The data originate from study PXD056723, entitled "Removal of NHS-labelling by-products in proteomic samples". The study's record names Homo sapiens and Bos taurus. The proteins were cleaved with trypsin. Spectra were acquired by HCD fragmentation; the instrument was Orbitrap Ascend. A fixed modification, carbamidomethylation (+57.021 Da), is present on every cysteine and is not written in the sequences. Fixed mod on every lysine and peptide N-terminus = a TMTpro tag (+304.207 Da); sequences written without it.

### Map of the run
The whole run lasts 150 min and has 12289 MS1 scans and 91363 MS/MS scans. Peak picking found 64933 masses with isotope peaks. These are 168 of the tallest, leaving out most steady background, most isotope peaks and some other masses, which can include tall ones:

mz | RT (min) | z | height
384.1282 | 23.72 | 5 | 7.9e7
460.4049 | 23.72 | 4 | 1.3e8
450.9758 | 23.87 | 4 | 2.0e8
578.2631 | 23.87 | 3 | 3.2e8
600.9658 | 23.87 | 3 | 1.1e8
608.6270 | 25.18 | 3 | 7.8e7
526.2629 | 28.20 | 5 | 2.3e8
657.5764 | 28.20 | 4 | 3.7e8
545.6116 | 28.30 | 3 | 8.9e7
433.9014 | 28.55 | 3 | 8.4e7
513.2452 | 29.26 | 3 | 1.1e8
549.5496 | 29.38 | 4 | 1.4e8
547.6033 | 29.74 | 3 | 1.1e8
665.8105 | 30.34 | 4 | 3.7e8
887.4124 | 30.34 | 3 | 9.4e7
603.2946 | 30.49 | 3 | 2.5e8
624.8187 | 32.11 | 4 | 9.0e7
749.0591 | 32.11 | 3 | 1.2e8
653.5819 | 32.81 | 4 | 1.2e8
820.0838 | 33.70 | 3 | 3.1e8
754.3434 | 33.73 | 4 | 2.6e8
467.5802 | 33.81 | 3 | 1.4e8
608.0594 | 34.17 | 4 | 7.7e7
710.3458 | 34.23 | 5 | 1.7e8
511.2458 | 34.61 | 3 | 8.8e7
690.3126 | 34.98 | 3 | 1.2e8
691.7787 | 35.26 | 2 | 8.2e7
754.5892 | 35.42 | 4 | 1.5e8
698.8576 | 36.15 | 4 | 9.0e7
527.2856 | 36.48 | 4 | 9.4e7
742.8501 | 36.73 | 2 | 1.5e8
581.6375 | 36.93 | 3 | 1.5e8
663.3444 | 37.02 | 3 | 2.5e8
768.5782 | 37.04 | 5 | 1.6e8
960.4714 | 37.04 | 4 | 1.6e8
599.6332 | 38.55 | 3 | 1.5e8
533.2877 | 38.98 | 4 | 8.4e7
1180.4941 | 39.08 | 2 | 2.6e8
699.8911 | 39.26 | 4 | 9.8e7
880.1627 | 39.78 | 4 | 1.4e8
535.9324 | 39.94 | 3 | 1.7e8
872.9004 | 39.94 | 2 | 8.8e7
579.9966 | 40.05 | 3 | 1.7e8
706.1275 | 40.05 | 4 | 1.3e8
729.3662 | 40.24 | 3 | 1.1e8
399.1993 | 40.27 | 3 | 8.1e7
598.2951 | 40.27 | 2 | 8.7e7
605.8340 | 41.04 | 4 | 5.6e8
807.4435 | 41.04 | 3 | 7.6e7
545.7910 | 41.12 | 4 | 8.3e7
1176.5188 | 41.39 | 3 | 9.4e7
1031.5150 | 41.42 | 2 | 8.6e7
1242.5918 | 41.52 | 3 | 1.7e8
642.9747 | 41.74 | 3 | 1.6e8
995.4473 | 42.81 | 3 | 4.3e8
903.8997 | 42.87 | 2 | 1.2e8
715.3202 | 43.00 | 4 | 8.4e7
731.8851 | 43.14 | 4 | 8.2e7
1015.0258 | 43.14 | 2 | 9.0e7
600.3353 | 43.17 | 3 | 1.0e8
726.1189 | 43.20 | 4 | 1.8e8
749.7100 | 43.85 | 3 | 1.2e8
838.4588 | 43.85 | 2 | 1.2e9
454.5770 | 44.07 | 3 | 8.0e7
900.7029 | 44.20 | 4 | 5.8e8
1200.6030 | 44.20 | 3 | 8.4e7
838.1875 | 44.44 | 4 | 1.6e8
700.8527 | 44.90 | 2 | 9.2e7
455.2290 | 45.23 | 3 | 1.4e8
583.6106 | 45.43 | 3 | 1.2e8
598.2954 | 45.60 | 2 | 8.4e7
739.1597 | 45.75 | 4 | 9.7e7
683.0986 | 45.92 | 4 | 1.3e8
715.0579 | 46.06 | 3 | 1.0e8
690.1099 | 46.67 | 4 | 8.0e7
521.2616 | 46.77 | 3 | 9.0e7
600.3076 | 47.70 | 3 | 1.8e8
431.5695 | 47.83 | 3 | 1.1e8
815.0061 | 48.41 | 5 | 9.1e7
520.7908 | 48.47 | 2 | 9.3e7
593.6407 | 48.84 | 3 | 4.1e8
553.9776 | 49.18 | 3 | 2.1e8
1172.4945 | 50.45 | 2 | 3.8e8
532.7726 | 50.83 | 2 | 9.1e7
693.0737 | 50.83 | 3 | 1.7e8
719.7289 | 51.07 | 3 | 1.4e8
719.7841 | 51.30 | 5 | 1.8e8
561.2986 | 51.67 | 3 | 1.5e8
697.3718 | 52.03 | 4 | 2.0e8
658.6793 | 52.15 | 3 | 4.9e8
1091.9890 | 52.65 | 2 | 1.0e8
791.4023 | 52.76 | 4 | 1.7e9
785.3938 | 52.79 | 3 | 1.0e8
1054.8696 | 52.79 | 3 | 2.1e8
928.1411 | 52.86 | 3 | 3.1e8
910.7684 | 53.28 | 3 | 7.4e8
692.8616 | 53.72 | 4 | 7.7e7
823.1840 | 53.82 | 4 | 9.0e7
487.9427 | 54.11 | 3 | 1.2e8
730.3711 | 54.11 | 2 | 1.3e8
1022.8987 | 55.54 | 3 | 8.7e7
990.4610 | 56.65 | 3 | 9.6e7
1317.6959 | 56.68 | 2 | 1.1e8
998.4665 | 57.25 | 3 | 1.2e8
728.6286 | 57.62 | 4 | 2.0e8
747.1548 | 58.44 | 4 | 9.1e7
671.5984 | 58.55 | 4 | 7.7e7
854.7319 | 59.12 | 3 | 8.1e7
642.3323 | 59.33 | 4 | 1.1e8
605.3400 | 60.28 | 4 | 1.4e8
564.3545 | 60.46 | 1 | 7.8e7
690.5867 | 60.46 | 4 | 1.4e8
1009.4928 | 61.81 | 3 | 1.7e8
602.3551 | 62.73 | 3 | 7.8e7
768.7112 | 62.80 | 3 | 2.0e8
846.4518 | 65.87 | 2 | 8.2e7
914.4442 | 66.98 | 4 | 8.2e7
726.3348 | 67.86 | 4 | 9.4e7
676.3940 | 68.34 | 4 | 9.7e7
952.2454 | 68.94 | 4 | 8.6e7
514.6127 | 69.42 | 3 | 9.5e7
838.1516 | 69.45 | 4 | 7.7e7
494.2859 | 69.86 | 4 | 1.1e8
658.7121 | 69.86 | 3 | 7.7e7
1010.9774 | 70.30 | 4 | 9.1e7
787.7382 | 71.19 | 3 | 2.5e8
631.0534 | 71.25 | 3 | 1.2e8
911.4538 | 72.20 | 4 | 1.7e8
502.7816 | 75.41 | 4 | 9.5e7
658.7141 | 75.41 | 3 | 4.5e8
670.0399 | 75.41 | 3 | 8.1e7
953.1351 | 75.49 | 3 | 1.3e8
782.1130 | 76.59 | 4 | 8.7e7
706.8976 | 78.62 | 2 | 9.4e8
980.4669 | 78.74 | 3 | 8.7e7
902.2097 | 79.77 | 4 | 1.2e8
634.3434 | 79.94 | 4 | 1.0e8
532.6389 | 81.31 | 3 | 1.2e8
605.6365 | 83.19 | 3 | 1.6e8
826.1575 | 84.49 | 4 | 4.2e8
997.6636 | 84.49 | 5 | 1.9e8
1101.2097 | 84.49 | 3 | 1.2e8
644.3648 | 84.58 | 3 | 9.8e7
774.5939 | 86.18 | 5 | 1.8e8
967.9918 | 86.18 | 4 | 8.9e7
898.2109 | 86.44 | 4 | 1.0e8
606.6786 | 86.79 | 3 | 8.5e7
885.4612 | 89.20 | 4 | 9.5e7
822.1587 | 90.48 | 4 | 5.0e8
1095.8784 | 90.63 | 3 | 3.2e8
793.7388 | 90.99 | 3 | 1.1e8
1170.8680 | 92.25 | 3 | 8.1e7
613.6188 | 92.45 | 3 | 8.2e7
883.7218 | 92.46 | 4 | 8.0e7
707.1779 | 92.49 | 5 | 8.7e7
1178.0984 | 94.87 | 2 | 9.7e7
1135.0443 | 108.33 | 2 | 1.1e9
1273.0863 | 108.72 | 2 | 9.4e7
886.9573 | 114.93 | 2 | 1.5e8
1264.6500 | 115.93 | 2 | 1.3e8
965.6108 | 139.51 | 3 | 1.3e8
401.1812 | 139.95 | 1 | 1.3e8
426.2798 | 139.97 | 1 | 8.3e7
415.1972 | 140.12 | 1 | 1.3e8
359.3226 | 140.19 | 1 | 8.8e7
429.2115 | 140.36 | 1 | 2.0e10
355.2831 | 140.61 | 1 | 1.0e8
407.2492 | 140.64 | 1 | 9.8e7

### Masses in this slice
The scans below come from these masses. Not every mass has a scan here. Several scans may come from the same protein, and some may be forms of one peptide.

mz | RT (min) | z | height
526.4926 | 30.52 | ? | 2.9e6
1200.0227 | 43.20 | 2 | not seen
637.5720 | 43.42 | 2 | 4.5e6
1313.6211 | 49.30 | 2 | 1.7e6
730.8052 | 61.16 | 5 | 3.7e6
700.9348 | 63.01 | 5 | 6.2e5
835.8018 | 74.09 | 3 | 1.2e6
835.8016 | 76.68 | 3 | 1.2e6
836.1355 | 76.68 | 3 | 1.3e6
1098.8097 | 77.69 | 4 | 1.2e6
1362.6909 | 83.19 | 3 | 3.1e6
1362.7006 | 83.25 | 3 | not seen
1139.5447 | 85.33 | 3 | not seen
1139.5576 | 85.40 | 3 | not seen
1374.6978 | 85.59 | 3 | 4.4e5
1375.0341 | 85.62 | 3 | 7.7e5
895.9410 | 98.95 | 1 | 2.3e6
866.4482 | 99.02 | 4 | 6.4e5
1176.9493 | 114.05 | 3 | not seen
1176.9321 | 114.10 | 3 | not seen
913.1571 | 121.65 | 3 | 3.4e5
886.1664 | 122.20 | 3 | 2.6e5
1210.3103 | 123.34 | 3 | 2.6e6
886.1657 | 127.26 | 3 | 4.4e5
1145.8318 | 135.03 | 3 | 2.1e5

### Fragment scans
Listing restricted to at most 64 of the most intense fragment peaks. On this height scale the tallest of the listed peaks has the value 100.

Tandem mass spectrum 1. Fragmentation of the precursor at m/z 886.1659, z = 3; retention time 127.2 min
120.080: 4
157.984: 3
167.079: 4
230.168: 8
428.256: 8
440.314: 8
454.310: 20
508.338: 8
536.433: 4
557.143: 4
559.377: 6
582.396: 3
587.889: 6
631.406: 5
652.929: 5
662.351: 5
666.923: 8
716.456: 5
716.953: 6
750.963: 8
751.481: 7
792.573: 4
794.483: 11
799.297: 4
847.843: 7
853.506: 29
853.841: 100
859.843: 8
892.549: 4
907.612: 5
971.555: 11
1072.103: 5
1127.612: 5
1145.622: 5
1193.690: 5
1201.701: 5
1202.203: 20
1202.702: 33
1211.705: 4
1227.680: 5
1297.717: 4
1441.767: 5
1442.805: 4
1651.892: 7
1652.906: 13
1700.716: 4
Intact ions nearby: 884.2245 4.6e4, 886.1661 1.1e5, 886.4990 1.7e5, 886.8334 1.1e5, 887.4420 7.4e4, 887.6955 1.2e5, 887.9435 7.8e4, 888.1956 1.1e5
Candidates, best first:
* KGLPLGSAVSS[Phospho]PVLFSPVGR, 55%
* KGLPLGSAVS[Phospho]SPVLFSPVGR, 45%
Too few site-determining ions to place the modification firmly.
Fragment matches (first sequence):
- y_4, 428.256
- y_6, 662.351
- y_9, 971.555
- b_3, 907.612
- b_3(2+), 454.310
- b_5(2+), 559.377
- b_6(2+), 587.889
- b_7(2+), 631.406
- b_8(2+), 666.923
- b_9(2+), 716.456
- y_11-H3PO4, 1127.612
- y_13-H3PO4, 1297.717
- y_15-H3PO4, 1441.767
- y_17-H3PO4, 1651.892
- b_10-H2O(2+), 750.963
- b_11-H3PO4(2+), 794.483
- b_13-H3PO4(2+), 892.549
- p-H3PO4(3+), 853.506
- immonium F, 120.080
- b_9(2+) isotope, 716.953
- y_17-H3PO4 isotope, 1652.906

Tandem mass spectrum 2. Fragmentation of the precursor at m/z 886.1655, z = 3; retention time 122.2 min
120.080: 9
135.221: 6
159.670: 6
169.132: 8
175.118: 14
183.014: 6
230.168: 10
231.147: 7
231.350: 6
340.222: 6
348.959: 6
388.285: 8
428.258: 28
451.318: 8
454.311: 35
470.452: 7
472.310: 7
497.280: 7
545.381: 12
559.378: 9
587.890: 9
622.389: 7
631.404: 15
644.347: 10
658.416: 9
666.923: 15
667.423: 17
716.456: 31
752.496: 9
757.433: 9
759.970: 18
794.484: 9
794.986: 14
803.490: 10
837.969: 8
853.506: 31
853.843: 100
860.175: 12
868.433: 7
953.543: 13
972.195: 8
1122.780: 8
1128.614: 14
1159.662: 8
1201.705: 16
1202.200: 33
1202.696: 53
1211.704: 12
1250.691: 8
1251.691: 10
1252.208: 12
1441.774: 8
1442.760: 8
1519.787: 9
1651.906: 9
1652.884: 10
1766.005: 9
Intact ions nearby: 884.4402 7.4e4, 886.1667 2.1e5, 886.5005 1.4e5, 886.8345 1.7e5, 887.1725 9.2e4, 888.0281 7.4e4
Candidates, best first:
* KGLPLGSAVSSPVLFS[Phospho]PVGR, 99%
Fragment matches:
- y_1, 175.118
- y_4, 428.258
- b_3(2+), 454.311
- b_5(2+), 559.378
- b_6(2+), 587.890
- b_7(2+), 631.404
- b_8(2+), 666.923
- b_9(2+), 716.456
- b_10(2+), 759.970
- b_11(2+), 803.490
- y_5-H3PO4, 497.280
- y_6-H3PO4, 644.347
- y_7-H3PO4, 757.433
- y_9-H3PO4, 953.543
- y_15-H3PO4, 1441.774
- y_17-H3PO4, 1651.906
- b_11-H2O(2+), 794.484
- p-H3PO4(3+), 853.506
- immonium F, 120.080
- b_8(2+) isotope, 667.423
- b_11-H2O(2+) isotope, 794.986

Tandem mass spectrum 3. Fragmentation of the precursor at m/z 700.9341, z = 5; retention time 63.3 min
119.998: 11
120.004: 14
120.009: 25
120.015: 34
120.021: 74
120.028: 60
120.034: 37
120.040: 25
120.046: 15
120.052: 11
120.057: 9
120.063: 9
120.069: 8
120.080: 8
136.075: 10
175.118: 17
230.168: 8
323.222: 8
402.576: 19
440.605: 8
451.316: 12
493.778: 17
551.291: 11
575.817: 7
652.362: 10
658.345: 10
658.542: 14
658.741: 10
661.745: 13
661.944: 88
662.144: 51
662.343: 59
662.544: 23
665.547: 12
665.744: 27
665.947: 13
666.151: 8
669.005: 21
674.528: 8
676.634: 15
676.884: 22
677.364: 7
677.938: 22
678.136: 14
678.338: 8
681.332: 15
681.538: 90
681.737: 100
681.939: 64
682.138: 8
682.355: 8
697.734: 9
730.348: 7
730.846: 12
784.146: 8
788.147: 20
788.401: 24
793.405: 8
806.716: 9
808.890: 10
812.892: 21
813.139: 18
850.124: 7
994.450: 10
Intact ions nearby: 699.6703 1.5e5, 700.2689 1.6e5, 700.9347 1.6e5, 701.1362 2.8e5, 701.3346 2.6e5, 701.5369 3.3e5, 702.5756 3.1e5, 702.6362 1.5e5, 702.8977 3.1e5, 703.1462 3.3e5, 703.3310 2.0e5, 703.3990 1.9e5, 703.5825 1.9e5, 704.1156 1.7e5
Candidates, best first: none found

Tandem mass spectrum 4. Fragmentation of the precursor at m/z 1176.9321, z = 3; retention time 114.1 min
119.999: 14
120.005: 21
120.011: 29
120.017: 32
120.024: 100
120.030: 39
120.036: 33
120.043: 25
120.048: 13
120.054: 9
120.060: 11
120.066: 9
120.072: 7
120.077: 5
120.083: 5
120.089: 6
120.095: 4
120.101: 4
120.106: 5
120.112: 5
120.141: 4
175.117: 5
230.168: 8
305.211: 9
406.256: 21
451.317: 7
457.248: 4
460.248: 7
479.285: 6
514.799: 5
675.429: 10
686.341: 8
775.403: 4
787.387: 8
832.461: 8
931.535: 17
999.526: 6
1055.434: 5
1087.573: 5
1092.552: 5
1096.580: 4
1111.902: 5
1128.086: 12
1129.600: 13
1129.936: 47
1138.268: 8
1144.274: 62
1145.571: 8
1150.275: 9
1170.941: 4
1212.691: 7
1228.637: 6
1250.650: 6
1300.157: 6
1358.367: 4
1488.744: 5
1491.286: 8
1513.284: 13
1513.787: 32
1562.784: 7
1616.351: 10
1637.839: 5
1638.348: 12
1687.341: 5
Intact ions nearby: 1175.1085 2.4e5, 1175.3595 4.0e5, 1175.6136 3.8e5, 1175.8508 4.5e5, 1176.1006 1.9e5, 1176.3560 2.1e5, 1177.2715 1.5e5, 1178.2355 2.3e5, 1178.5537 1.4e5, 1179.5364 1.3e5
Candidates, best first:
* TPESIVPIAPELQPSTS[Phospho]RNQLVTPEPTSR, 40%
* TPESIVPIAPELQPS[Phospho]TSRNQLVTPEPTSR, 35%
* TPESIVPIAPELQPST[Phospho]SRNQLVTPEPTSR, 15%
Too few site-determining ions to place the modification firmly.
Fragment matches (first sequence):
- y_1, 175.117
- y_4, 460.248
- y_6, 686.341
- y_7, 787.387
- b_1, 406.256
- b_5, 832.461
- b_6, 931.535
- y_23-H3PO4(2+), 1250.650
- y_28-H3PO4(2+), 1513.284
- p-H3PO4(3+), 1144.274
- p-H2O(3+), 1170.941
- cleaved tag, 305.211
- y_28-H3PO4(2+) isotope, 1513.787

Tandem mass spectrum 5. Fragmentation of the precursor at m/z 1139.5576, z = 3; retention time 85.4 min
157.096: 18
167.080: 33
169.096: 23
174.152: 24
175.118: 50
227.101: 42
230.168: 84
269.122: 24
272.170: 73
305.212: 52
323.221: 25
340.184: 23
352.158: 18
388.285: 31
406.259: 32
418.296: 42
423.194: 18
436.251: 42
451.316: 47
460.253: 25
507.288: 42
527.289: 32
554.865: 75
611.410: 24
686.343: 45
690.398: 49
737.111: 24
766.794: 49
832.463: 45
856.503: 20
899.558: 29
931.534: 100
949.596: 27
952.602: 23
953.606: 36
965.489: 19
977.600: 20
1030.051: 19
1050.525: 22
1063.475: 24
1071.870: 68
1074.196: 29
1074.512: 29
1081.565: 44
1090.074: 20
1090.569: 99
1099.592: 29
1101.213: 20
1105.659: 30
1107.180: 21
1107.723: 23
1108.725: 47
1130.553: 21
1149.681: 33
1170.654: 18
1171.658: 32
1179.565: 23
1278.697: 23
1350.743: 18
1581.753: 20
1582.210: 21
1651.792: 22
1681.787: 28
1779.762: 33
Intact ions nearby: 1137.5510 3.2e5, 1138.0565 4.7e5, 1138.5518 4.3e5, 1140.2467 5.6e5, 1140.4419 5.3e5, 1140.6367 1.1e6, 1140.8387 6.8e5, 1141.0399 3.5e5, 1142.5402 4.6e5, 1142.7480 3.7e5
Candidates, best first:
* TPETVVPAAPELQPSTSTDQPVT[Phospho]PEPTSR, 90%
Fragment matches:
- y_1, 175.118
- y_4, 460.253
- y_6, 686.343
- y_9, 1063.475
- y_16, 1779.762
- b_1, 406.259
- b_5, 832.463
- b_6, 931.534
- b_9, 1170.654
- y_9-H3PO4, 965.489
- y_16-H3PO4, 1681.787
- cleaved tag, 305.212

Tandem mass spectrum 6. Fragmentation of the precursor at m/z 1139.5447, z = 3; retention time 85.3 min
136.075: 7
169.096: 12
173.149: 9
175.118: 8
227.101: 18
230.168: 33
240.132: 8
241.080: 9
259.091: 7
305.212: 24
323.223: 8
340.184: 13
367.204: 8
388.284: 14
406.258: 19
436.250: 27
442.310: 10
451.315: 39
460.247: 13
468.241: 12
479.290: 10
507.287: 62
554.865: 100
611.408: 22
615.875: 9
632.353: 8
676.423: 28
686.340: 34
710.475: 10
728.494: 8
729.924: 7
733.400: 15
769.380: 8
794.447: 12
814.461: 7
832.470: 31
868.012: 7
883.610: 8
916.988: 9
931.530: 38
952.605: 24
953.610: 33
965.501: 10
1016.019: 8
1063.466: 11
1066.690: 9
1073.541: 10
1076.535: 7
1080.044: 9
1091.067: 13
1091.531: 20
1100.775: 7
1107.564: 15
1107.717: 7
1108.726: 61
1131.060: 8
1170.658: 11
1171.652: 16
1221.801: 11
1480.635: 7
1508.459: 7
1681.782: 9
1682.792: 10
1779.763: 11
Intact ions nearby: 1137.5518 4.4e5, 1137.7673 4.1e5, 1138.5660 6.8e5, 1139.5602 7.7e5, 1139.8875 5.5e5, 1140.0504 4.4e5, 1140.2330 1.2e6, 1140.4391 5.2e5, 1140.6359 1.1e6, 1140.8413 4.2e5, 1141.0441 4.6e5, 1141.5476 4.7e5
The same precursor as scan 5 and at about the same time. The peaks in common include scan 5's b_5, b_6, b_9, y_1, y_4, y_6, y_9 and y_16.
Candidates, best first:
* TPETVVPAAPELQPSTSTDQPVT[Phospho]PEPTSR, 90%
Fragment matches:
- y_1, 175.118
- y_4, 460.247
- y_6, 686.340
- y_9, 1063.466
- y_16, 1779.763
- b_1, 406.258
- b_3, 632.353
- b_4, 733.400
- b_5, 832.470
- b_6, 931.530
- b_9, 1170.658
- y_7-H3PO4, 769.380
- y_9-H3PO4, 965.501
- y_16-H3PO4, 1681.782
- b_5-H2O, 814.461
- internal PAA, 240.132
- internal PEL, 340.184
- internal PELQ, 468.241
- cleaved tag, 305.212
- y_16-H3PO4 isotope, 1682.792

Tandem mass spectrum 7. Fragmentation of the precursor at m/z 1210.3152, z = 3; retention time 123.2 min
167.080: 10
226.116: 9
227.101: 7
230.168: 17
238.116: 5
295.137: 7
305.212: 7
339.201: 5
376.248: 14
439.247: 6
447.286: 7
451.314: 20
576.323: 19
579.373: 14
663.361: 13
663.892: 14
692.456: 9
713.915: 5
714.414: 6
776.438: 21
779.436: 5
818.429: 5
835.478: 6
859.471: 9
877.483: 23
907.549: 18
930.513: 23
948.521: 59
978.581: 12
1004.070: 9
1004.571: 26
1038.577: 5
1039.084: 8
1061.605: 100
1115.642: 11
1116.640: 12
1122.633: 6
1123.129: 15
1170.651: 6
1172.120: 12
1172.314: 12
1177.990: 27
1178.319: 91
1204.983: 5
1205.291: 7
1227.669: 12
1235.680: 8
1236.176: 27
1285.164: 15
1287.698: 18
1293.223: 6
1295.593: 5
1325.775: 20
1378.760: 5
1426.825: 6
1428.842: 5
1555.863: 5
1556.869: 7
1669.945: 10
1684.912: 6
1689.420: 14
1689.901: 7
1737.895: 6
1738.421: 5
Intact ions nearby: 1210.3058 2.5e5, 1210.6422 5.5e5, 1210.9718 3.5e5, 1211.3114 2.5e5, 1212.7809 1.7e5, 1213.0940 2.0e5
Candidates, best first:
* AAESLTAIPEPAS[Phospho]PQLLETPIHASQIQK, 99%
Fragment matches:
- y_1, 451.314
- y_2, 579.373
- y_3, 692.456
- y_5, 907.549
- y_6, 978.581
- y_7, 1115.642
- y_9, 1325.775
- y_10, 1426.825
- y_10(2+), 713.915
- y_11, 1555.863
- y_15(2+), 1004.070
- b_1, 376.248
- b_2, 447.286
- b_3, 576.323
- b_4, 663.361
- b_5, 776.438
- b_6, 877.483
- b_7, 948.521
- b_8, 1061.605
- b_10, 1287.698
- y_16-H3PO4(2+), 1038.577
- y_18-H3PO4(2+), 1122.633
- y_20-H3PO4(2+), 1235.680
- b_6-H2O, 859.471
- b_7-H2O, 930.513
- internal PQ, 226.116
- internal PE, 227.101
- internal PQL, 339.201
- cleaved tag, 305.212
- y_10(2+) isotope, 714.414
- y_16-H3PO4(2+) isotope, 1039.084
- y_7 isotope, 1116.640
- y_18-H3PO4(2+) isotope, 1123.129
- y_11 isotope, 1556.869

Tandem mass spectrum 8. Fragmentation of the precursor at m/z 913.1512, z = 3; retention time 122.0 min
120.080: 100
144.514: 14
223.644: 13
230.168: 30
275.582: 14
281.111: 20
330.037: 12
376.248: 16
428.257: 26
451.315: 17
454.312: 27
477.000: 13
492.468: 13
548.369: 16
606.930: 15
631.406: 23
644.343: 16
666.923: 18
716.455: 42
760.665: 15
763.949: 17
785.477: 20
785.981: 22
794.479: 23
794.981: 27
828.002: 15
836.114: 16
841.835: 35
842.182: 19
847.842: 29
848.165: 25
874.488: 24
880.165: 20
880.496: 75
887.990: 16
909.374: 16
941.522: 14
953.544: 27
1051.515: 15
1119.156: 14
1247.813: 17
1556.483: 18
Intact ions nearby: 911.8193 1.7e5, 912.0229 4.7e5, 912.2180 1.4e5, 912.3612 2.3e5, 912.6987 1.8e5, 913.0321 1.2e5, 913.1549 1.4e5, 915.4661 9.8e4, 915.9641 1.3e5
Candidates, best first:
* KGLPLGSAVSS[Phospho]PVLFS[Phospho]PVGR picked at isotope +1, 80%
* KGLPLGSAVS[Phospho]SPVLFS[Phospho]PVGR picked at isotope +1, 5%
Too few site-determining ions to place the modification firmly.
Fragment matches (first sequence):
- y_4, 428.257
- y_9, 1051.515
- b_3(2+), 454.312
- b_7(2+), 631.406
- b_8(2+), 666.923
- b_9(2+), 716.455
- b_13(2+), 941.522
- y_6-H3PO4, 644.343
- y_9-H3PO4, 953.544
- b_11-H3PO4(2+), 794.479
- p-H3PO4(3+), 880.165
- immonium F, 120.080
- b_11-H3PO4(2+) isotope, 794.981
- p-H3PO4(3+) isotope, 880.496

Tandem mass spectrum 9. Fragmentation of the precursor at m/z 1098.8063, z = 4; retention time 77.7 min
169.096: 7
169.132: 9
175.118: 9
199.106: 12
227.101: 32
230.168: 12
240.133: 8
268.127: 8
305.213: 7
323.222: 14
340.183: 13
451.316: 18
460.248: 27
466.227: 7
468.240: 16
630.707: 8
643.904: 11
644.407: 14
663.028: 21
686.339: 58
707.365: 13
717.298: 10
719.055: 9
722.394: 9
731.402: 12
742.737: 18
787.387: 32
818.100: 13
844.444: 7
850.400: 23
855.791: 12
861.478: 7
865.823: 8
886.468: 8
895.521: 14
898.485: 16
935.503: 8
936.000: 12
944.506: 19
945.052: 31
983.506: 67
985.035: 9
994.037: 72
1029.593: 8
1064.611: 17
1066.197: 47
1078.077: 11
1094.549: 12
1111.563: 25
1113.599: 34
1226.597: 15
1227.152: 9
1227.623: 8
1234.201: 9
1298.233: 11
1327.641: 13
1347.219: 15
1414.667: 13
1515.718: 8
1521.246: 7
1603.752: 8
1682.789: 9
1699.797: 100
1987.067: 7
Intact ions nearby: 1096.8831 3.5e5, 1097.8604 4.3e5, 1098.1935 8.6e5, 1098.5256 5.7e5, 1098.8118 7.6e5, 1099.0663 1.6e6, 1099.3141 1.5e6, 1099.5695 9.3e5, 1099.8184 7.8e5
Candidates, best first:
* NRSSVKT[Phospho]PETVVPAAPELQPSTSTDQPVTPEPTSR, 40%
* NRSS[Phospho]VKTPETVVPAAPELQPSTSTDQPVTPEPTSR, 35%
* NRS[Phospho]SVKTPETVVPAAPELQPSTSTDQPVTPEPTSR, 25%
Too few site-determining ions to place the modification firmly.
Fragment matches (first sequence):
- y_1, 175.118
- y_4, 460.248
- y_6, 686.339
- y_7, 787.387
- y_9, 983.506
- y_10, 1111.563
- y_11, 1226.597
- y_12, 1327.641
- y_13, 1414.667
- y_14, 1515.718
- y_16, 1699.797
- y_16(2+), 850.400
- b_7(2+), 731.402
- b_9(2+), 844.444
- b_11(2+), 944.506
- b_12, 1987.067
- b_12(2+), 994.037
- b_12(3+), 663.028
- b_14(2+), 1078.077
- b_14(3+), 719.055
- b_15(2+), 1113.599
- b_15(3+), 742.737
- b_17(3+), 818.100
- b_18(3+), 855.791
- b_19(2+), 1347.219
- b_19(3+), 898.485
- b_25(3+), 1094.549
- b_7-H2O(2+), 722.394
- b_11-H3PO4(2+), 895.521
- b_11-H2O(2+), 935.503
- b_11-NH3(2+), 936.000
- b_12-H3PO4(2+), 945.052
- b_12-H2O(2+), 985.035
- b_15-H3PO4(2+), 1064.611
- b_18-H3PO4(2+), 1234.201
- b_19-H3PO4(2+), 1298.233
- internal PA, 169.096
- internal TP, 199.106
- internal PE, 227.101
- internal PAA, 240.133
- internal PEL, 340.183
- internal PAAPE, 466.227
- internal PELQ, 468.240
- cleaved tag, 305.213

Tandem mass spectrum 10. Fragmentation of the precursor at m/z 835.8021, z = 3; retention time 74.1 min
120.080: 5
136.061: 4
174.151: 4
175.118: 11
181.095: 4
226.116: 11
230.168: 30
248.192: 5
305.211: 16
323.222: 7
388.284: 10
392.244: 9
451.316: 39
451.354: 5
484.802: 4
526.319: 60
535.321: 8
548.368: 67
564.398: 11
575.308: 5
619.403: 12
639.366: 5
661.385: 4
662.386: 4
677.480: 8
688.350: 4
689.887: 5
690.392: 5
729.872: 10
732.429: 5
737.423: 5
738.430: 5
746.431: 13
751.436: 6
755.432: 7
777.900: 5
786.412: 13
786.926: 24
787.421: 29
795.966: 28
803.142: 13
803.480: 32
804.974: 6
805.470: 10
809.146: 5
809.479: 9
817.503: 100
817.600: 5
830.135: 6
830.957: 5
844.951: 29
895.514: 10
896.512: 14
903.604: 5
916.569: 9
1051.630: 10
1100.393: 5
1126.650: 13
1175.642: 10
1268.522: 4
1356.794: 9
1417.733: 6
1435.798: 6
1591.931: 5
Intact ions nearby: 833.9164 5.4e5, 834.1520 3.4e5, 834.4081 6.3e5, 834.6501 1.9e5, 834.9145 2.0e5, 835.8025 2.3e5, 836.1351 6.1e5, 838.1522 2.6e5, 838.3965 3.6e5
Candidates, best first:
* SSGKT[Phospho]PETLVPTAPK, 95%
Fragment matches:
- y_1, 451.316
- y_2, 548.368
- y_3, 619.403
- y_5, 817.503
- y_6, 916.569
- y_10, 1356.794
- b_1, 392.244
- b_4(2+), 484.802
- b_5(2+), 575.308
- b_7(2+), 688.350
- b_10(2+), 844.951
- b_5-H3PO4, 1051.630
- b_5-H3PO4(2+), 526.319
- b_7-H3PO4(2+), 639.366
- b_8-H3PO4(2+), 689.887
- b_8-H2O(2+), 729.872
- b_9-H3PO4(2+), 746.431
- b_9-H2O(2+), 786.412
- b_10-H3PO4(2+), 795.966
- p-H3PO4(3+), 803.142
- p-NH3(3+), 830.135
- cleaved tag, 305.211
- b_8-H3PO4(2+) isotope, 690.392
- p-H3PO4(3+) isotope, 803.480

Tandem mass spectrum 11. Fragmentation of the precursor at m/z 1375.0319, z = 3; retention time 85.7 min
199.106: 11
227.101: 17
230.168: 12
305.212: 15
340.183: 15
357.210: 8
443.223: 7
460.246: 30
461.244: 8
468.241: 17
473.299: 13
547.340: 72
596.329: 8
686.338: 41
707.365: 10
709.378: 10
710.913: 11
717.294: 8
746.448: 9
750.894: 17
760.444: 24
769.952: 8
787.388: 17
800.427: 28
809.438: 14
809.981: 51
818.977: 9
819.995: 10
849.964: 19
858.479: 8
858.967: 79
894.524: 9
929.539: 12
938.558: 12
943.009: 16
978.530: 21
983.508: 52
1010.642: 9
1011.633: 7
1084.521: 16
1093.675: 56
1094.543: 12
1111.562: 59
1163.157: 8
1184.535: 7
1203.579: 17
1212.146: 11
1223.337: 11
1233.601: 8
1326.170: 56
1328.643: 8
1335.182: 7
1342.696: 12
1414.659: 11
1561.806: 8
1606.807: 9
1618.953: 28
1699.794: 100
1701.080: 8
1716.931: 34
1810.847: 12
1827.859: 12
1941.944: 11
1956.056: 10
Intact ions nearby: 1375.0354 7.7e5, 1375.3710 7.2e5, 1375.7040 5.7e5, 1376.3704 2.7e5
Candidates, best first:
* SSVKT[Phospho]PETVVPAAPELQPSTSTDQPVTPEPTSR picked at isotope +1, 95%
Fragment matches:
- y_4, 460.246
- y_6, 686.338
- y_7, 787.388
- y_9, 983.508
- y_10, 1111.562
- y_13, 1414.659
- y_16, 1699.794
- y_17, 1827.859
- y_23(2+), 1203.579
- b_4, 1010.642
- b_5(2+), 596.329
- b_7(2+), 709.378
- b_9(2+), 809.438
- b_10, 1716.931
- b_10(2+), 858.967
- b_12(2+), 943.009
- b_13, 1956.056
- b_13(2+), 978.530
- b_17(2+), 1212.146
- y_4-NH3, 443.223
- y_10-NH3, 1094.543
- y_17-NH3, 1810.847
- b_5-H3PO4, 1093.675
- b_5-H3PO4(2+), 547.340
- b_8-H3PO4(2+), 710.913
- b_8-H2O(2+), 750.894
- b_9-H3PO4(2+), 760.444
- b_9-H2O(2+), 800.427
- b_10-H3PO4, 1618.953
- b_10-H3PO4(2+), 809.981
- b_10-H2O(2+), 849.964
- b_13-H3PO4(2+), 929.539
- b_17-H3PO4(2+), 1163.157
- internal TP, 199.106
- internal PE, 227.101
- internal PEL, 340.183
- internal PELQ, 468.241
- cleaved tag, 305.212

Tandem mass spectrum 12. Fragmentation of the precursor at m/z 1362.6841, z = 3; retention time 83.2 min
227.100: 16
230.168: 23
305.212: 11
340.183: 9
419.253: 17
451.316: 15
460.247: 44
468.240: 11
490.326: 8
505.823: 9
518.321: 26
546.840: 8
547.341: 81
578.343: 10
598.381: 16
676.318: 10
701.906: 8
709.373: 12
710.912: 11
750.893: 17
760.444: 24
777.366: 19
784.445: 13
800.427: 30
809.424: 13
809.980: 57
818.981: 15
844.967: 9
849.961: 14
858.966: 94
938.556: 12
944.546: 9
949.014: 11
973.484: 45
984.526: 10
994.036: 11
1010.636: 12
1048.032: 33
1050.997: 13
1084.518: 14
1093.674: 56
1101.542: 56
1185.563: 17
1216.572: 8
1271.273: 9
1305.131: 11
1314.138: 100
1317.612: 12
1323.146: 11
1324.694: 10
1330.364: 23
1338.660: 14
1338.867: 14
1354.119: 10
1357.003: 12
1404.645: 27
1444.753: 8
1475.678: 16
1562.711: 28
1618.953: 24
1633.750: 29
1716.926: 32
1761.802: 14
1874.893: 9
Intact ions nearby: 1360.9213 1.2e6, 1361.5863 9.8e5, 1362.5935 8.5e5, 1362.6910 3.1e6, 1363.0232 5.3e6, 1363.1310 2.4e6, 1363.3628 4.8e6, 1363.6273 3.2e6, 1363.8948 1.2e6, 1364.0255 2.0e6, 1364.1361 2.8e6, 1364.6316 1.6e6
Candidates, best first:
* SSVKT[Phospho]PETVVPTAPELQASASTDQPVTSEPTSR, 99%
Fragment matches:
- y_4, 460.247
- y_6, 676.318
- y_7, 777.366
- y_9, 973.484
- y_10, 1101.542
- y_11, 1216.572
- y_12, 1317.612
- y_13, 1404.645
- y_14, 1475.678
- y_15, 1562.711
- y_16, 1633.750
- y_17, 1761.802
- y_18, 1874.893
- y_20(2+), 1050.997
- y_23(2+), 1185.563
- b_3, 578.343
- b_4, 1010.636
- b_4(2+), 505.823
- b_7(2+), 709.373
- b_10, 1716.926
- b_10(2+), 858.966
- y_10-NH3, 1084.518
- b_5-H3PO4, 1093.674
- b_5-H3PO4(2+), 547.341
- b_8-H3PO4(2+), 710.912
- b_8-H2O(2+), 750.893
- b_9-H3PO4(2+), 760.444
- b_9-H2O(2+), 800.427
- b_10-H3PO4, 1618.953
- b_10-H3PO4(2+), 809.980
- b_10-H2O(2+), 849.961
- b_12-H2O(2+), 949.014
- b_13-H3PO4(2+), 944.546
- b_13-H2O(2+), 984.526
- p-NH3(3+), 1357.003
- internal PE, 227.100
- internal PEL, 340.183
- internal PELQ, 468.240
- cleaved tag, 305.212

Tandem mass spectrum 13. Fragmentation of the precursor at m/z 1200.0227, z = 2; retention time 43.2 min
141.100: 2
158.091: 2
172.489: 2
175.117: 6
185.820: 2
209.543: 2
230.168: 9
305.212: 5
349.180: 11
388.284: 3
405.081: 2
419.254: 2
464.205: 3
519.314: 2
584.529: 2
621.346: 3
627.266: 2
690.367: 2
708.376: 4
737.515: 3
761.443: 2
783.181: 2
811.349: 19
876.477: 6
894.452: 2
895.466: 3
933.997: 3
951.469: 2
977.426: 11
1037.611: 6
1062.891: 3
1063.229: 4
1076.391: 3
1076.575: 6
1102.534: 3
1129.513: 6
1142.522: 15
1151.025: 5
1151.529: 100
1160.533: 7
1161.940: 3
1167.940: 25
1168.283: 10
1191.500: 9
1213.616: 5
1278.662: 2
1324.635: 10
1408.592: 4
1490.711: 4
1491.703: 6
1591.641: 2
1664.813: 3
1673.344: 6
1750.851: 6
Candidates, best first:
* GGTTSWGTSGQPS[Phospho]PSYDSSR, 99%
Fragment matches:
- y_1, 175.117
- y_3, 349.180
- y_4, 464.205
- y_5, 627.266
- y_7, 811.349
- b_2, 419.254
- b_4, 621.346
- b_5, 708.376
- b_6, 894.452
- b_7, 951.469
- b_11, 1324.635
- y_1-NH3, 158.091
- y_9-H3PO4, 977.426
- b_5-H2O, 690.367
- b_13-H3PO4, 1490.711
- p-H3PO4(2+), 1151.025
- p-NH3(2+), 1191.500
- cleaved tag, 305.212
- b_13-H3PO4 isotope, 1491.703

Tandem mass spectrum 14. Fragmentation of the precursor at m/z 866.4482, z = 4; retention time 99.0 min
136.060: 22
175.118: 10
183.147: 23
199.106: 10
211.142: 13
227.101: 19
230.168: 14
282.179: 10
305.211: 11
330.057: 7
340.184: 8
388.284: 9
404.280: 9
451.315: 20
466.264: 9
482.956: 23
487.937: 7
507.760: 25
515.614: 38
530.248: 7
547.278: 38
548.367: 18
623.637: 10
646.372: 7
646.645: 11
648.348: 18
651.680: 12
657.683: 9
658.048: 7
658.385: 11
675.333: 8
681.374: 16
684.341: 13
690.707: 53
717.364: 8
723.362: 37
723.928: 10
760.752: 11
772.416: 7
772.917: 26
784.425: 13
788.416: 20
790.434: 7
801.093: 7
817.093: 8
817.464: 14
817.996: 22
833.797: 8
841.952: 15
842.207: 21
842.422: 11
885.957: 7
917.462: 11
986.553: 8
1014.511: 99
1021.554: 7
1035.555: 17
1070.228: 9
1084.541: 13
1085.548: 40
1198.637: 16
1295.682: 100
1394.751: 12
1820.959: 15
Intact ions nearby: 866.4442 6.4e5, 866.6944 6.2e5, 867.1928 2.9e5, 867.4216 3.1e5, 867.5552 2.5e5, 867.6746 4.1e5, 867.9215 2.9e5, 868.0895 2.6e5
Candidates, best first:
* T[Phospho]NRSSVKT[Phospho]PESIVPIAPELQPSTSR, 60%
* TNRSS[Phospho]VKT[Phospho]PESIVPIAPELQPSTSR, 15%
* TNRS[Phospho]SVKT[Phospho]PESIVPIAPELQPSTSR, 15%
Too few site-determining ions to place the modification firmly.
Fragment matches (first sequence):
- y_1, 175.118
- y_5, 547.278
- y_6, 675.333
- y_7, 788.416
- y_8, 917.462
- y_9, 1014.511
- y_9(2+), 507.760
- y_10, 1085.548
- y_11, 1198.637
- y_12, 1295.682
- y_12(2+), 648.348
- y_13, 1394.751
- y_17, 1820.959
- b_7(3+), 487.937
- b_10(3+), 623.637
- b_13(2+), 1084.541
- b_13(3+), 723.362
- b_16(3+), 817.093
- y_5-NH3, 530.248
- b_3-H3PO4, 658.385
- b_6-H3PO4(2+), 466.264
- b_8-H3PO4(2+), 772.917
- b_10-H3PO4(2+), 885.957
- b_13-H3PO4(2+), 1035.555
- p-H3PO4(4+), 841.952
- internal PI-CO, 183.147
- internal PE-CO, 199.106
- internal PI, 211.142
- internal PE, 227.101
- internal PIA, 282.179
- internal PEL, 340.184
- cleaved tag, 305.211
- p-H3PO4(4+) isotope, 842.207

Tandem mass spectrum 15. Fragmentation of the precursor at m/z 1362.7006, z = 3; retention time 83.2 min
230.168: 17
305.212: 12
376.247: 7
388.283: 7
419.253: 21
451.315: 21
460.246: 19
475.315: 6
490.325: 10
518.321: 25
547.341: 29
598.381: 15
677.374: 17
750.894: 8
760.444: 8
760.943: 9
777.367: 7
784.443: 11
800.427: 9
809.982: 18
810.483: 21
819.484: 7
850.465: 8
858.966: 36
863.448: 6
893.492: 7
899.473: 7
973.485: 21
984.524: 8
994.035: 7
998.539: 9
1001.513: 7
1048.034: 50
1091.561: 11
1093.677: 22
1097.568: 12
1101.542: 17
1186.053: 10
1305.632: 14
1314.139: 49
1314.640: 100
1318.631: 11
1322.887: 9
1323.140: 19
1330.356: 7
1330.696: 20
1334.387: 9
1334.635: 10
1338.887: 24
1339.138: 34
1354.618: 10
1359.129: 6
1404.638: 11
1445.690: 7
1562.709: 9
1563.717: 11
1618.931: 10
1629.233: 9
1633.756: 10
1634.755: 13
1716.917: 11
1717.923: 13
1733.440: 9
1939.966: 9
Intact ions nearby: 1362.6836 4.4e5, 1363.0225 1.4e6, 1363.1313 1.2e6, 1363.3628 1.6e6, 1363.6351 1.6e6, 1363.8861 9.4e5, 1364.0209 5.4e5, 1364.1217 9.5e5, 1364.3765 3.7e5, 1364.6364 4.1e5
Candidates, best first:
* SSVKT[Phospho]PETVVPTAPELQASASTDQPVTSEPTSR, 50%
* S[Phospho]SVKTPETVVPTAPELQASASTDQPVTSEPTSR, 20%
* SS[Phospho]VKTPETVVPTAPELQASASTDQPVTSEPTSR, 20%
Too few site-determining ions to place the modification firmly.
Fragment matches (first sequence):
- y_4, 460.246
- y_7, 777.367
- y_9, 973.485
- y_10, 1101.542
- y_13, 1404.638
- y_15, 1562.709
- y_16, 1633.756
- b_10, 1716.917
- b_10(2+), 858.966
- b_5-H3PO4, 1093.677
- b_5-H3PO4(2+), 547.341
- b_8-H2O(2+), 750.894
- b_9-H3PO4(2+), 760.444
- b_9-H2O(2+), 800.427
- b_10-H3PO4(2+), 809.982
- b_13-H2O(2+), 984.524
- b_15-H2O(2+), 1097.568
- cleaved tag, 305.212
- b_9-H3PO4(2+) isotope, 760.943
- b_10-H3PO4(2+) isotope, 810.483
- y_15 isotope, 1563.717
- y_16 isotope, 1634.755
- b_10 isotope, 1717.923

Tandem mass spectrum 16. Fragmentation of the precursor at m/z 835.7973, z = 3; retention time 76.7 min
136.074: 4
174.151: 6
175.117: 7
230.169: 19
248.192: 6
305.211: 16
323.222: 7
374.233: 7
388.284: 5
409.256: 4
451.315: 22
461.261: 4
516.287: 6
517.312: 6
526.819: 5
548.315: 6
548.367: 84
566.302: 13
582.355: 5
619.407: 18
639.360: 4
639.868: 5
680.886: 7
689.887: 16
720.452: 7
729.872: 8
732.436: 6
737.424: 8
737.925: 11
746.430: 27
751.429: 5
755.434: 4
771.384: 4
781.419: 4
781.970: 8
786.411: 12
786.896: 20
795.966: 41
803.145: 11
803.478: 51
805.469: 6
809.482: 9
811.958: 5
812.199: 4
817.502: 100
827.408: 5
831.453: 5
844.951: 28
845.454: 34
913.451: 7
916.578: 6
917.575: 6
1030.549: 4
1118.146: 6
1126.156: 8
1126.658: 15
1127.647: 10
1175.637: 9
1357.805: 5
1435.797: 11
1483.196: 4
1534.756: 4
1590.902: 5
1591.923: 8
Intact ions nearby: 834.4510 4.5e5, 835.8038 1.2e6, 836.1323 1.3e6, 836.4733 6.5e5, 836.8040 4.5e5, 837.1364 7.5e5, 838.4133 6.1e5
Same precursor as scan 10, but 3 min later. A modification may sit on another residue here, which would move the fragments between the two sites. Recurring here: scan 10's b_10(2+), y_1, y_2, y_3, y_5 and y_6.
Candidates, best first:
* S[Phospho]SGKTPETLVPTAPK, 80%
* SS[Phospho]GKTPETLVPTAPK, 10%
* SSGKT[Phospho]PETLVPTAPK, 10%
Too few site-determining ions to place the modification firmly.
Fragment matches (first sequence):
- y_1, 451.315
- y_2, 548.367
- y_3, 619.407
- y_4, 720.452
- y_5, 817.502
- y_5(2+), 409.256
- y_6, 916.578
- b_10(2+), 844.951
- b_2-H3PO4, 461.261
- b_4-H2O, 1030.549
- b_5-H2O(2+), 566.302
- b_7-H3PO4(2+), 639.360
- b_8-H3PO4(2+), 689.887
- b_8-H2O(2+), 729.872
- b_9-H3PO4(2+), 746.430
- b_9-H2O(2+), 786.411
- b_10-H3PO4(2+), 795.966
- p-H3PO4(3+), 803.145
- cleaved tag, 305.211
- b_10(2+) isotope, 845.454
- y_6 isotope, 917.575

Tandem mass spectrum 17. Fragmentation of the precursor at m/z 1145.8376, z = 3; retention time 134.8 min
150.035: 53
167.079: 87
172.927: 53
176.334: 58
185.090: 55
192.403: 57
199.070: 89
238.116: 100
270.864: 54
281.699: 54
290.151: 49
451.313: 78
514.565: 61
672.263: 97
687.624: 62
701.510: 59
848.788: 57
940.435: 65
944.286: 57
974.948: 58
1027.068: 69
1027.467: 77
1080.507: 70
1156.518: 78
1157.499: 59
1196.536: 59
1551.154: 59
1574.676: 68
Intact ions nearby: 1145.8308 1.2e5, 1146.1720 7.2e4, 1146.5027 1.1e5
Candidates, best first: none found

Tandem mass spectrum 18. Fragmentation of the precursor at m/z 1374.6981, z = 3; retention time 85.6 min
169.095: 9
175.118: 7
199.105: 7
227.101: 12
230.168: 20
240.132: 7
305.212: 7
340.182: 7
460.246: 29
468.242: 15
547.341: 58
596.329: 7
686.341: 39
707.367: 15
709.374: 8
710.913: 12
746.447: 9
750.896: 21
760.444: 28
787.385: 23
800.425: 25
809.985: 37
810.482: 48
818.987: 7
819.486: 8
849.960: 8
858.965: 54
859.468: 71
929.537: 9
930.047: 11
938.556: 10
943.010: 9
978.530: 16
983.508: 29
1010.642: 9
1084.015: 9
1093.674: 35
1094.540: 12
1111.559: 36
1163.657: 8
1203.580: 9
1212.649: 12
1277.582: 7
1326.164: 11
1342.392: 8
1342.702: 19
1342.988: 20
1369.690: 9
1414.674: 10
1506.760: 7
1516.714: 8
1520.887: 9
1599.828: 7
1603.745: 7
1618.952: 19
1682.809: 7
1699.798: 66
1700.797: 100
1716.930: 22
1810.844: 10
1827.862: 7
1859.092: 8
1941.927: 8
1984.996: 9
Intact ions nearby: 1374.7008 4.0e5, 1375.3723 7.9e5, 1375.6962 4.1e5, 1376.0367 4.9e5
Compared with scan 5, this peptide measures about 705.42 Da heavier. The peaks in common include that scan's y_1, y_4 and y_6.
Candidates, best first:
* SSVKT[Phospho]PETVVPAAPELQPSTSTDQPVTPEPTSR, 90%
Fragment matches:
- y_1, 175.118
- y_4, 460.246
- y_6, 686.341
- y_7, 787.385
- y_9, 983.508
- y_10, 1111.559
- y_13, 1414.674
- y_16, 1699.798
- y_17, 1827.862
- y_20(2+), 1084.015
- y_23(2+), 1203.580
- b_4, 1010.642
- b_5(2+), 596.329
- b_7(2+), 709.374
- b_10, 1716.930
- b_10(2+), 858.965
- b_12(2+), 943.010
- b_13(2+), 978.530
- y_10-NH3, 1094.540
- y_17-NH3, 1810.844
- b_5-H3PO4, 1093.674
- b_5-H3PO4(2+), 547.341
- b_8-H3PO4(2+), 710.913
- b_8-H2O(2+), 750.896
- b_9-H2O, 1599.828
- b_9-H3PO4(2+), 760.444
- b_9-H2O(2+), 800.425
- b_10-H3PO4, 1618.952
- b_10-H3PO4(2+), 809.985
- b_10-H2O(2+), 849.960
- b_13-H3PO4(2+), 929.537
- internal PA, 169.095
- internal TP, 199.105
- internal PE, 227.101
- internal PAA, 240.132
- internal PEL, 340.182
- internal PELQ, 468.242
- cleaved tag, 305.212
- b_10-H3PO4(2+) isotope, 810.482
- b_10(2+) isotope, 859.468
- y_16 isotope, 1700.797

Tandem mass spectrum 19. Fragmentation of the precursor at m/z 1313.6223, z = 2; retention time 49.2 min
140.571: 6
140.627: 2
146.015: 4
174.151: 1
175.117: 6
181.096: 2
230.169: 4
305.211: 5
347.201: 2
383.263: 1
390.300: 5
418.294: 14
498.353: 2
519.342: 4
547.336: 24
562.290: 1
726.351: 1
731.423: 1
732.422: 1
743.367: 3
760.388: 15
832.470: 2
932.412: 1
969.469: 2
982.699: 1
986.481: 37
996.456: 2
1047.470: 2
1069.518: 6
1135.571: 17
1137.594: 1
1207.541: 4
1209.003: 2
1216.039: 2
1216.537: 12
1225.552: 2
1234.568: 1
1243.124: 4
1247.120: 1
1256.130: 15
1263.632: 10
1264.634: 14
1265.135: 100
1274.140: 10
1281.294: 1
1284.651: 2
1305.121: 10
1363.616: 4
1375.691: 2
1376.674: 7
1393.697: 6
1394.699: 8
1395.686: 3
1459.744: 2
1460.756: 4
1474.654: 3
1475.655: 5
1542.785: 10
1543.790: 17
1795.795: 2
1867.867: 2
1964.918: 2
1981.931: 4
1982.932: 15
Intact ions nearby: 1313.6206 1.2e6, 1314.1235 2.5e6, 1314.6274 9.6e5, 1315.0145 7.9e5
Candidates, best first:
* LEPSTSTDQPVT[Phospho]PEPTSQATR, 99%
Fragment matches:
- y_1, 175.117
- y_3, 347.201
- y_5, 562.290
- y_7, 760.388
- y_9, 986.481
- y_12, 1363.616
- b_1, 418.294
- b_2, 547.336
- b_4, 731.423
- b_5, 832.470
- b_8, 1135.571
- b_9, 1263.632
- b_11, 1459.744
- y_7-NH3, 743.367
- y_10-H3PO4, 1069.518
- y_13-H3PO4, 1393.697
- y_13-NH3, 1474.654
- y_19-H3PO4, 1981.931
- b_12-H3PO4, 1542.785
- a_1, 390.300
- a_2, 519.342
- p-H3PO4(2+), 1264.634
- p-NH3(2+), 1305.121
- cleaved tag, 305.211
- y_13-H3PO4 isotope, 1394.699
- y_13-NH3 isotope, 1475.655
- b_12-H3PO4 isotope, 1543.790

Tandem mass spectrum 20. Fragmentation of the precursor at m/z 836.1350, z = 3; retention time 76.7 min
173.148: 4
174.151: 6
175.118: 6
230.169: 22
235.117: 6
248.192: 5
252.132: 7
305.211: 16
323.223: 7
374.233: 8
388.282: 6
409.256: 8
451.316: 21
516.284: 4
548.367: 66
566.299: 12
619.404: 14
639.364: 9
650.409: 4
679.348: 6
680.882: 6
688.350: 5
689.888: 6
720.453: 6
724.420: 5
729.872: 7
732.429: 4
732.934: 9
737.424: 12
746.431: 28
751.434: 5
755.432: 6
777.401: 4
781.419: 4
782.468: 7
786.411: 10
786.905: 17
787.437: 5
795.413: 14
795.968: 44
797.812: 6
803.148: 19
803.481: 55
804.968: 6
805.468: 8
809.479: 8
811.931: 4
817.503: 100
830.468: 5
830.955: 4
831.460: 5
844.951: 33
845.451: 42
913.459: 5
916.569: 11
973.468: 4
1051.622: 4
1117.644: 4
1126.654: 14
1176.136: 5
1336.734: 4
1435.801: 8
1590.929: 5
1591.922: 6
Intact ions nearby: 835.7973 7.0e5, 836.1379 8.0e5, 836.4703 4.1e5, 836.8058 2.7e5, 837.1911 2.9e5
Candidates, best first:
* S[Phospho]SGKTPETLVPTAPK picked at isotope +1, 65%
* SSGKT[Phospho]PETLVPTAPK picked at isotope +1, 25%
* SS[Phospho]GKTPETLVPTAPK picked at isotope +1, 10%
Too few site-determining ions to place the modification firmly.
Fragment matches (first sequence):
- y_1, 451.316
- y_2, 548.367
- y_3, 619.404
- y_4, 720.453
- y_5, 817.503
- y_5(2+), 409.256
- y_6, 916.569
- b_7(2+), 688.350
- b_9(2+), 795.413
- b_10(2+), 844.951
- b_5-H3PO4, 1051.622
- b_5-H2O(2+), 566.299
- b_7-H3PO4(2+), 639.364
- b_7-H2O(2+), 679.348
- b_8-H3PO4(2+), 689.888
- b_8-H2O(2+), 729.872
- b_9-H3PO4(2+), 746.431
- b_9-H2O(2+), 786.411
- b_9-NH3(2+), 786.905
- b_10-H3PO4, 1590.929
- b_10-H3PO4(2+), 795.968
- p-H3PO4(3+), 803.148
- cleaved tag, 305.211
- p-H3PO4(3+) isotope, 803.481
- b_10(2+) isotope, 845.451
- b_10-H3PO4 isotope, 1591.922

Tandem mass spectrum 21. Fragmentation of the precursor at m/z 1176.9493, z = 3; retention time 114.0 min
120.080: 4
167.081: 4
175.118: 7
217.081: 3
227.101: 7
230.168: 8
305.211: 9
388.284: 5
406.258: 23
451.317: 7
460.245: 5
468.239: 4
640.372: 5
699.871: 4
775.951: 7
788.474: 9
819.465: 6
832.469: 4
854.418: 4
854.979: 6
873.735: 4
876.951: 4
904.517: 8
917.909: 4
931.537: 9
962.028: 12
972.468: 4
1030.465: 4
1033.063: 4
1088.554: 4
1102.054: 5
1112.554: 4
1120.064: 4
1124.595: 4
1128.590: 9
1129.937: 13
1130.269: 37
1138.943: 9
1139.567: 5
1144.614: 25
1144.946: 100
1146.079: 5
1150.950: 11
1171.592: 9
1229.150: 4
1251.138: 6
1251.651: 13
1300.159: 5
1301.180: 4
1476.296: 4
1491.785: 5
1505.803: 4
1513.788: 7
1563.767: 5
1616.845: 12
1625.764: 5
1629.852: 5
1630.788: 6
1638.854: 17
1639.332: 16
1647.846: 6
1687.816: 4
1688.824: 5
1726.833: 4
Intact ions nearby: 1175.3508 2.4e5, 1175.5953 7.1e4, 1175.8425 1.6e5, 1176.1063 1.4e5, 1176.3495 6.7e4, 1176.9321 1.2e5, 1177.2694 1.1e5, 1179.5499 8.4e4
Candidates, best first:
* TPESIVPIAPELQPSTSRNQLVT[Phospho]PEPTSR, 50%
* TPESIVPIAPELQPSTS[Phospho]RNQLVTPEPTSR, 20%
* TPESIVPIAPELQPS[Phospho]TSRNQLVTPEPTSR, 15%
* TPESIVPIAPELQPST[Phospho]SRNQLVTPEPTSR, 5%
Too few site-determining ions to place the modification firmly.
Fragment matches (first sequence):
- y_1, 175.118
- y_4, 460.245
- y_22(2+), 1251.138
- y_27(2+), 1513.788
- b_1, 406.258
- b_5, 832.469
- b_6, 931.537
- cleaved tag, 305.211

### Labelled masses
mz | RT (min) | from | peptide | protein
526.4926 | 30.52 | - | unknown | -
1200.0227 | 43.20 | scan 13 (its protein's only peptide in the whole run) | GGTTSWGTSGQPS[Phospho]PSYDSSR | TCF12 (rests on one peptide)
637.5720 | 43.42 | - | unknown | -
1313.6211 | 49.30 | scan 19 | LEPSTSTDQPVT[Phospho]PEPTSQATR | MDC1
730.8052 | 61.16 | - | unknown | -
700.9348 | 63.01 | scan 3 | unknown | -
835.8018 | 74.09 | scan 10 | SSGKT[Phospho]PETLVPTAPK | MDC1
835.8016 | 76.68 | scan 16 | S[Phospho]SGKTPETLVPTAPK (site uncertain) | MDC1
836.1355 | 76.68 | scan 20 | S[Phospho]SGKTPETLVPTAPK picked at isotope +1 (site uncertain) | MDC1
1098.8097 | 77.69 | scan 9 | NRSSVKT[Phospho]PETVVPAAPELQPSTSTDQPVTPEPTSR (site uncertain) | MDC1
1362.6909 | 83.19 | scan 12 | SSVKT[Phospho]PETVVPTAPELQASASTDQPVTSEPTSR | MDC1
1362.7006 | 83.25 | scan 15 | SSVKT[Phospho]PETVVPTAPELQASASTDQPVTSEPTSR (site uncertain) | MDC1
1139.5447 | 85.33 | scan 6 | TPETVVPAAPELQPSTSTDQPVT[Phospho]PEPTSR | MDC1
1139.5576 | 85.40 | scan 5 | TPETVVPAAPELQPSTSTDQPVT[Phospho]PEPTSR | MDC1
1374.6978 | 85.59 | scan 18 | SSVKT[Phospho]PETVVPAAPELQPSTSTDQPVTPEPTSR | MDC1
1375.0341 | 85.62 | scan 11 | SSVKT[Phospho]PETVVPAAPELQPSTSTDQPVTPEPTSR picked at isotope +1 | MDC1
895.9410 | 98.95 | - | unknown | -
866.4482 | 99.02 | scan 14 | T[Phospho]NRSSVKT[Phospho]PESIVPIAPELQPSTSR (site uncertain) | MDC1
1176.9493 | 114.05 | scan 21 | TPESIVPIAPELQPSTSRNQLVT[Phospho]PEPTSR (site uncertain) | MDC1
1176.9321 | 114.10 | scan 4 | TPESIVPIAPELQPSTS[Phospho]RNQLVTPEPTSR (site uncertain) | MDC1
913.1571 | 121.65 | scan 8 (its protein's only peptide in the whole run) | KGLPLGSAVSS[Phospho]PVLFS[Phospho]PVGR picked at isotope +1 (site uncertain) | NUP133 (rests on one peptide)
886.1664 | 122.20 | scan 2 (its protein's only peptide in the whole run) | KGLPLGSAVSSPVLFS[Phospho]PVGR | NUP133 (rests on one peptide)
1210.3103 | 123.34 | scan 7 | AAESLTAIPEPAS[Phospho]PQLLETPIHASQIQK | MDC1
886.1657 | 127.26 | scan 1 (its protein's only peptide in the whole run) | KGLPLGSAVSS[Phospho]PVLFSPVGR (site uncertain) | NUP133 (rests on one peptide)
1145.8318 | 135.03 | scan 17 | unknown | -

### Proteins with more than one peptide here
- Scans 4, 5, 6, 7, 9, 10, 11, 12, 14, 15, 16, 18, 19, 20 and 21: 9 peptides of Mediator of DNA damage checkpoint protein 1 (MDC1, Q14676). These scans cover residues 1399-1434, 1481-1513, 1520-1554, 1560-1595 and 1763-1790 of its 2089 residues.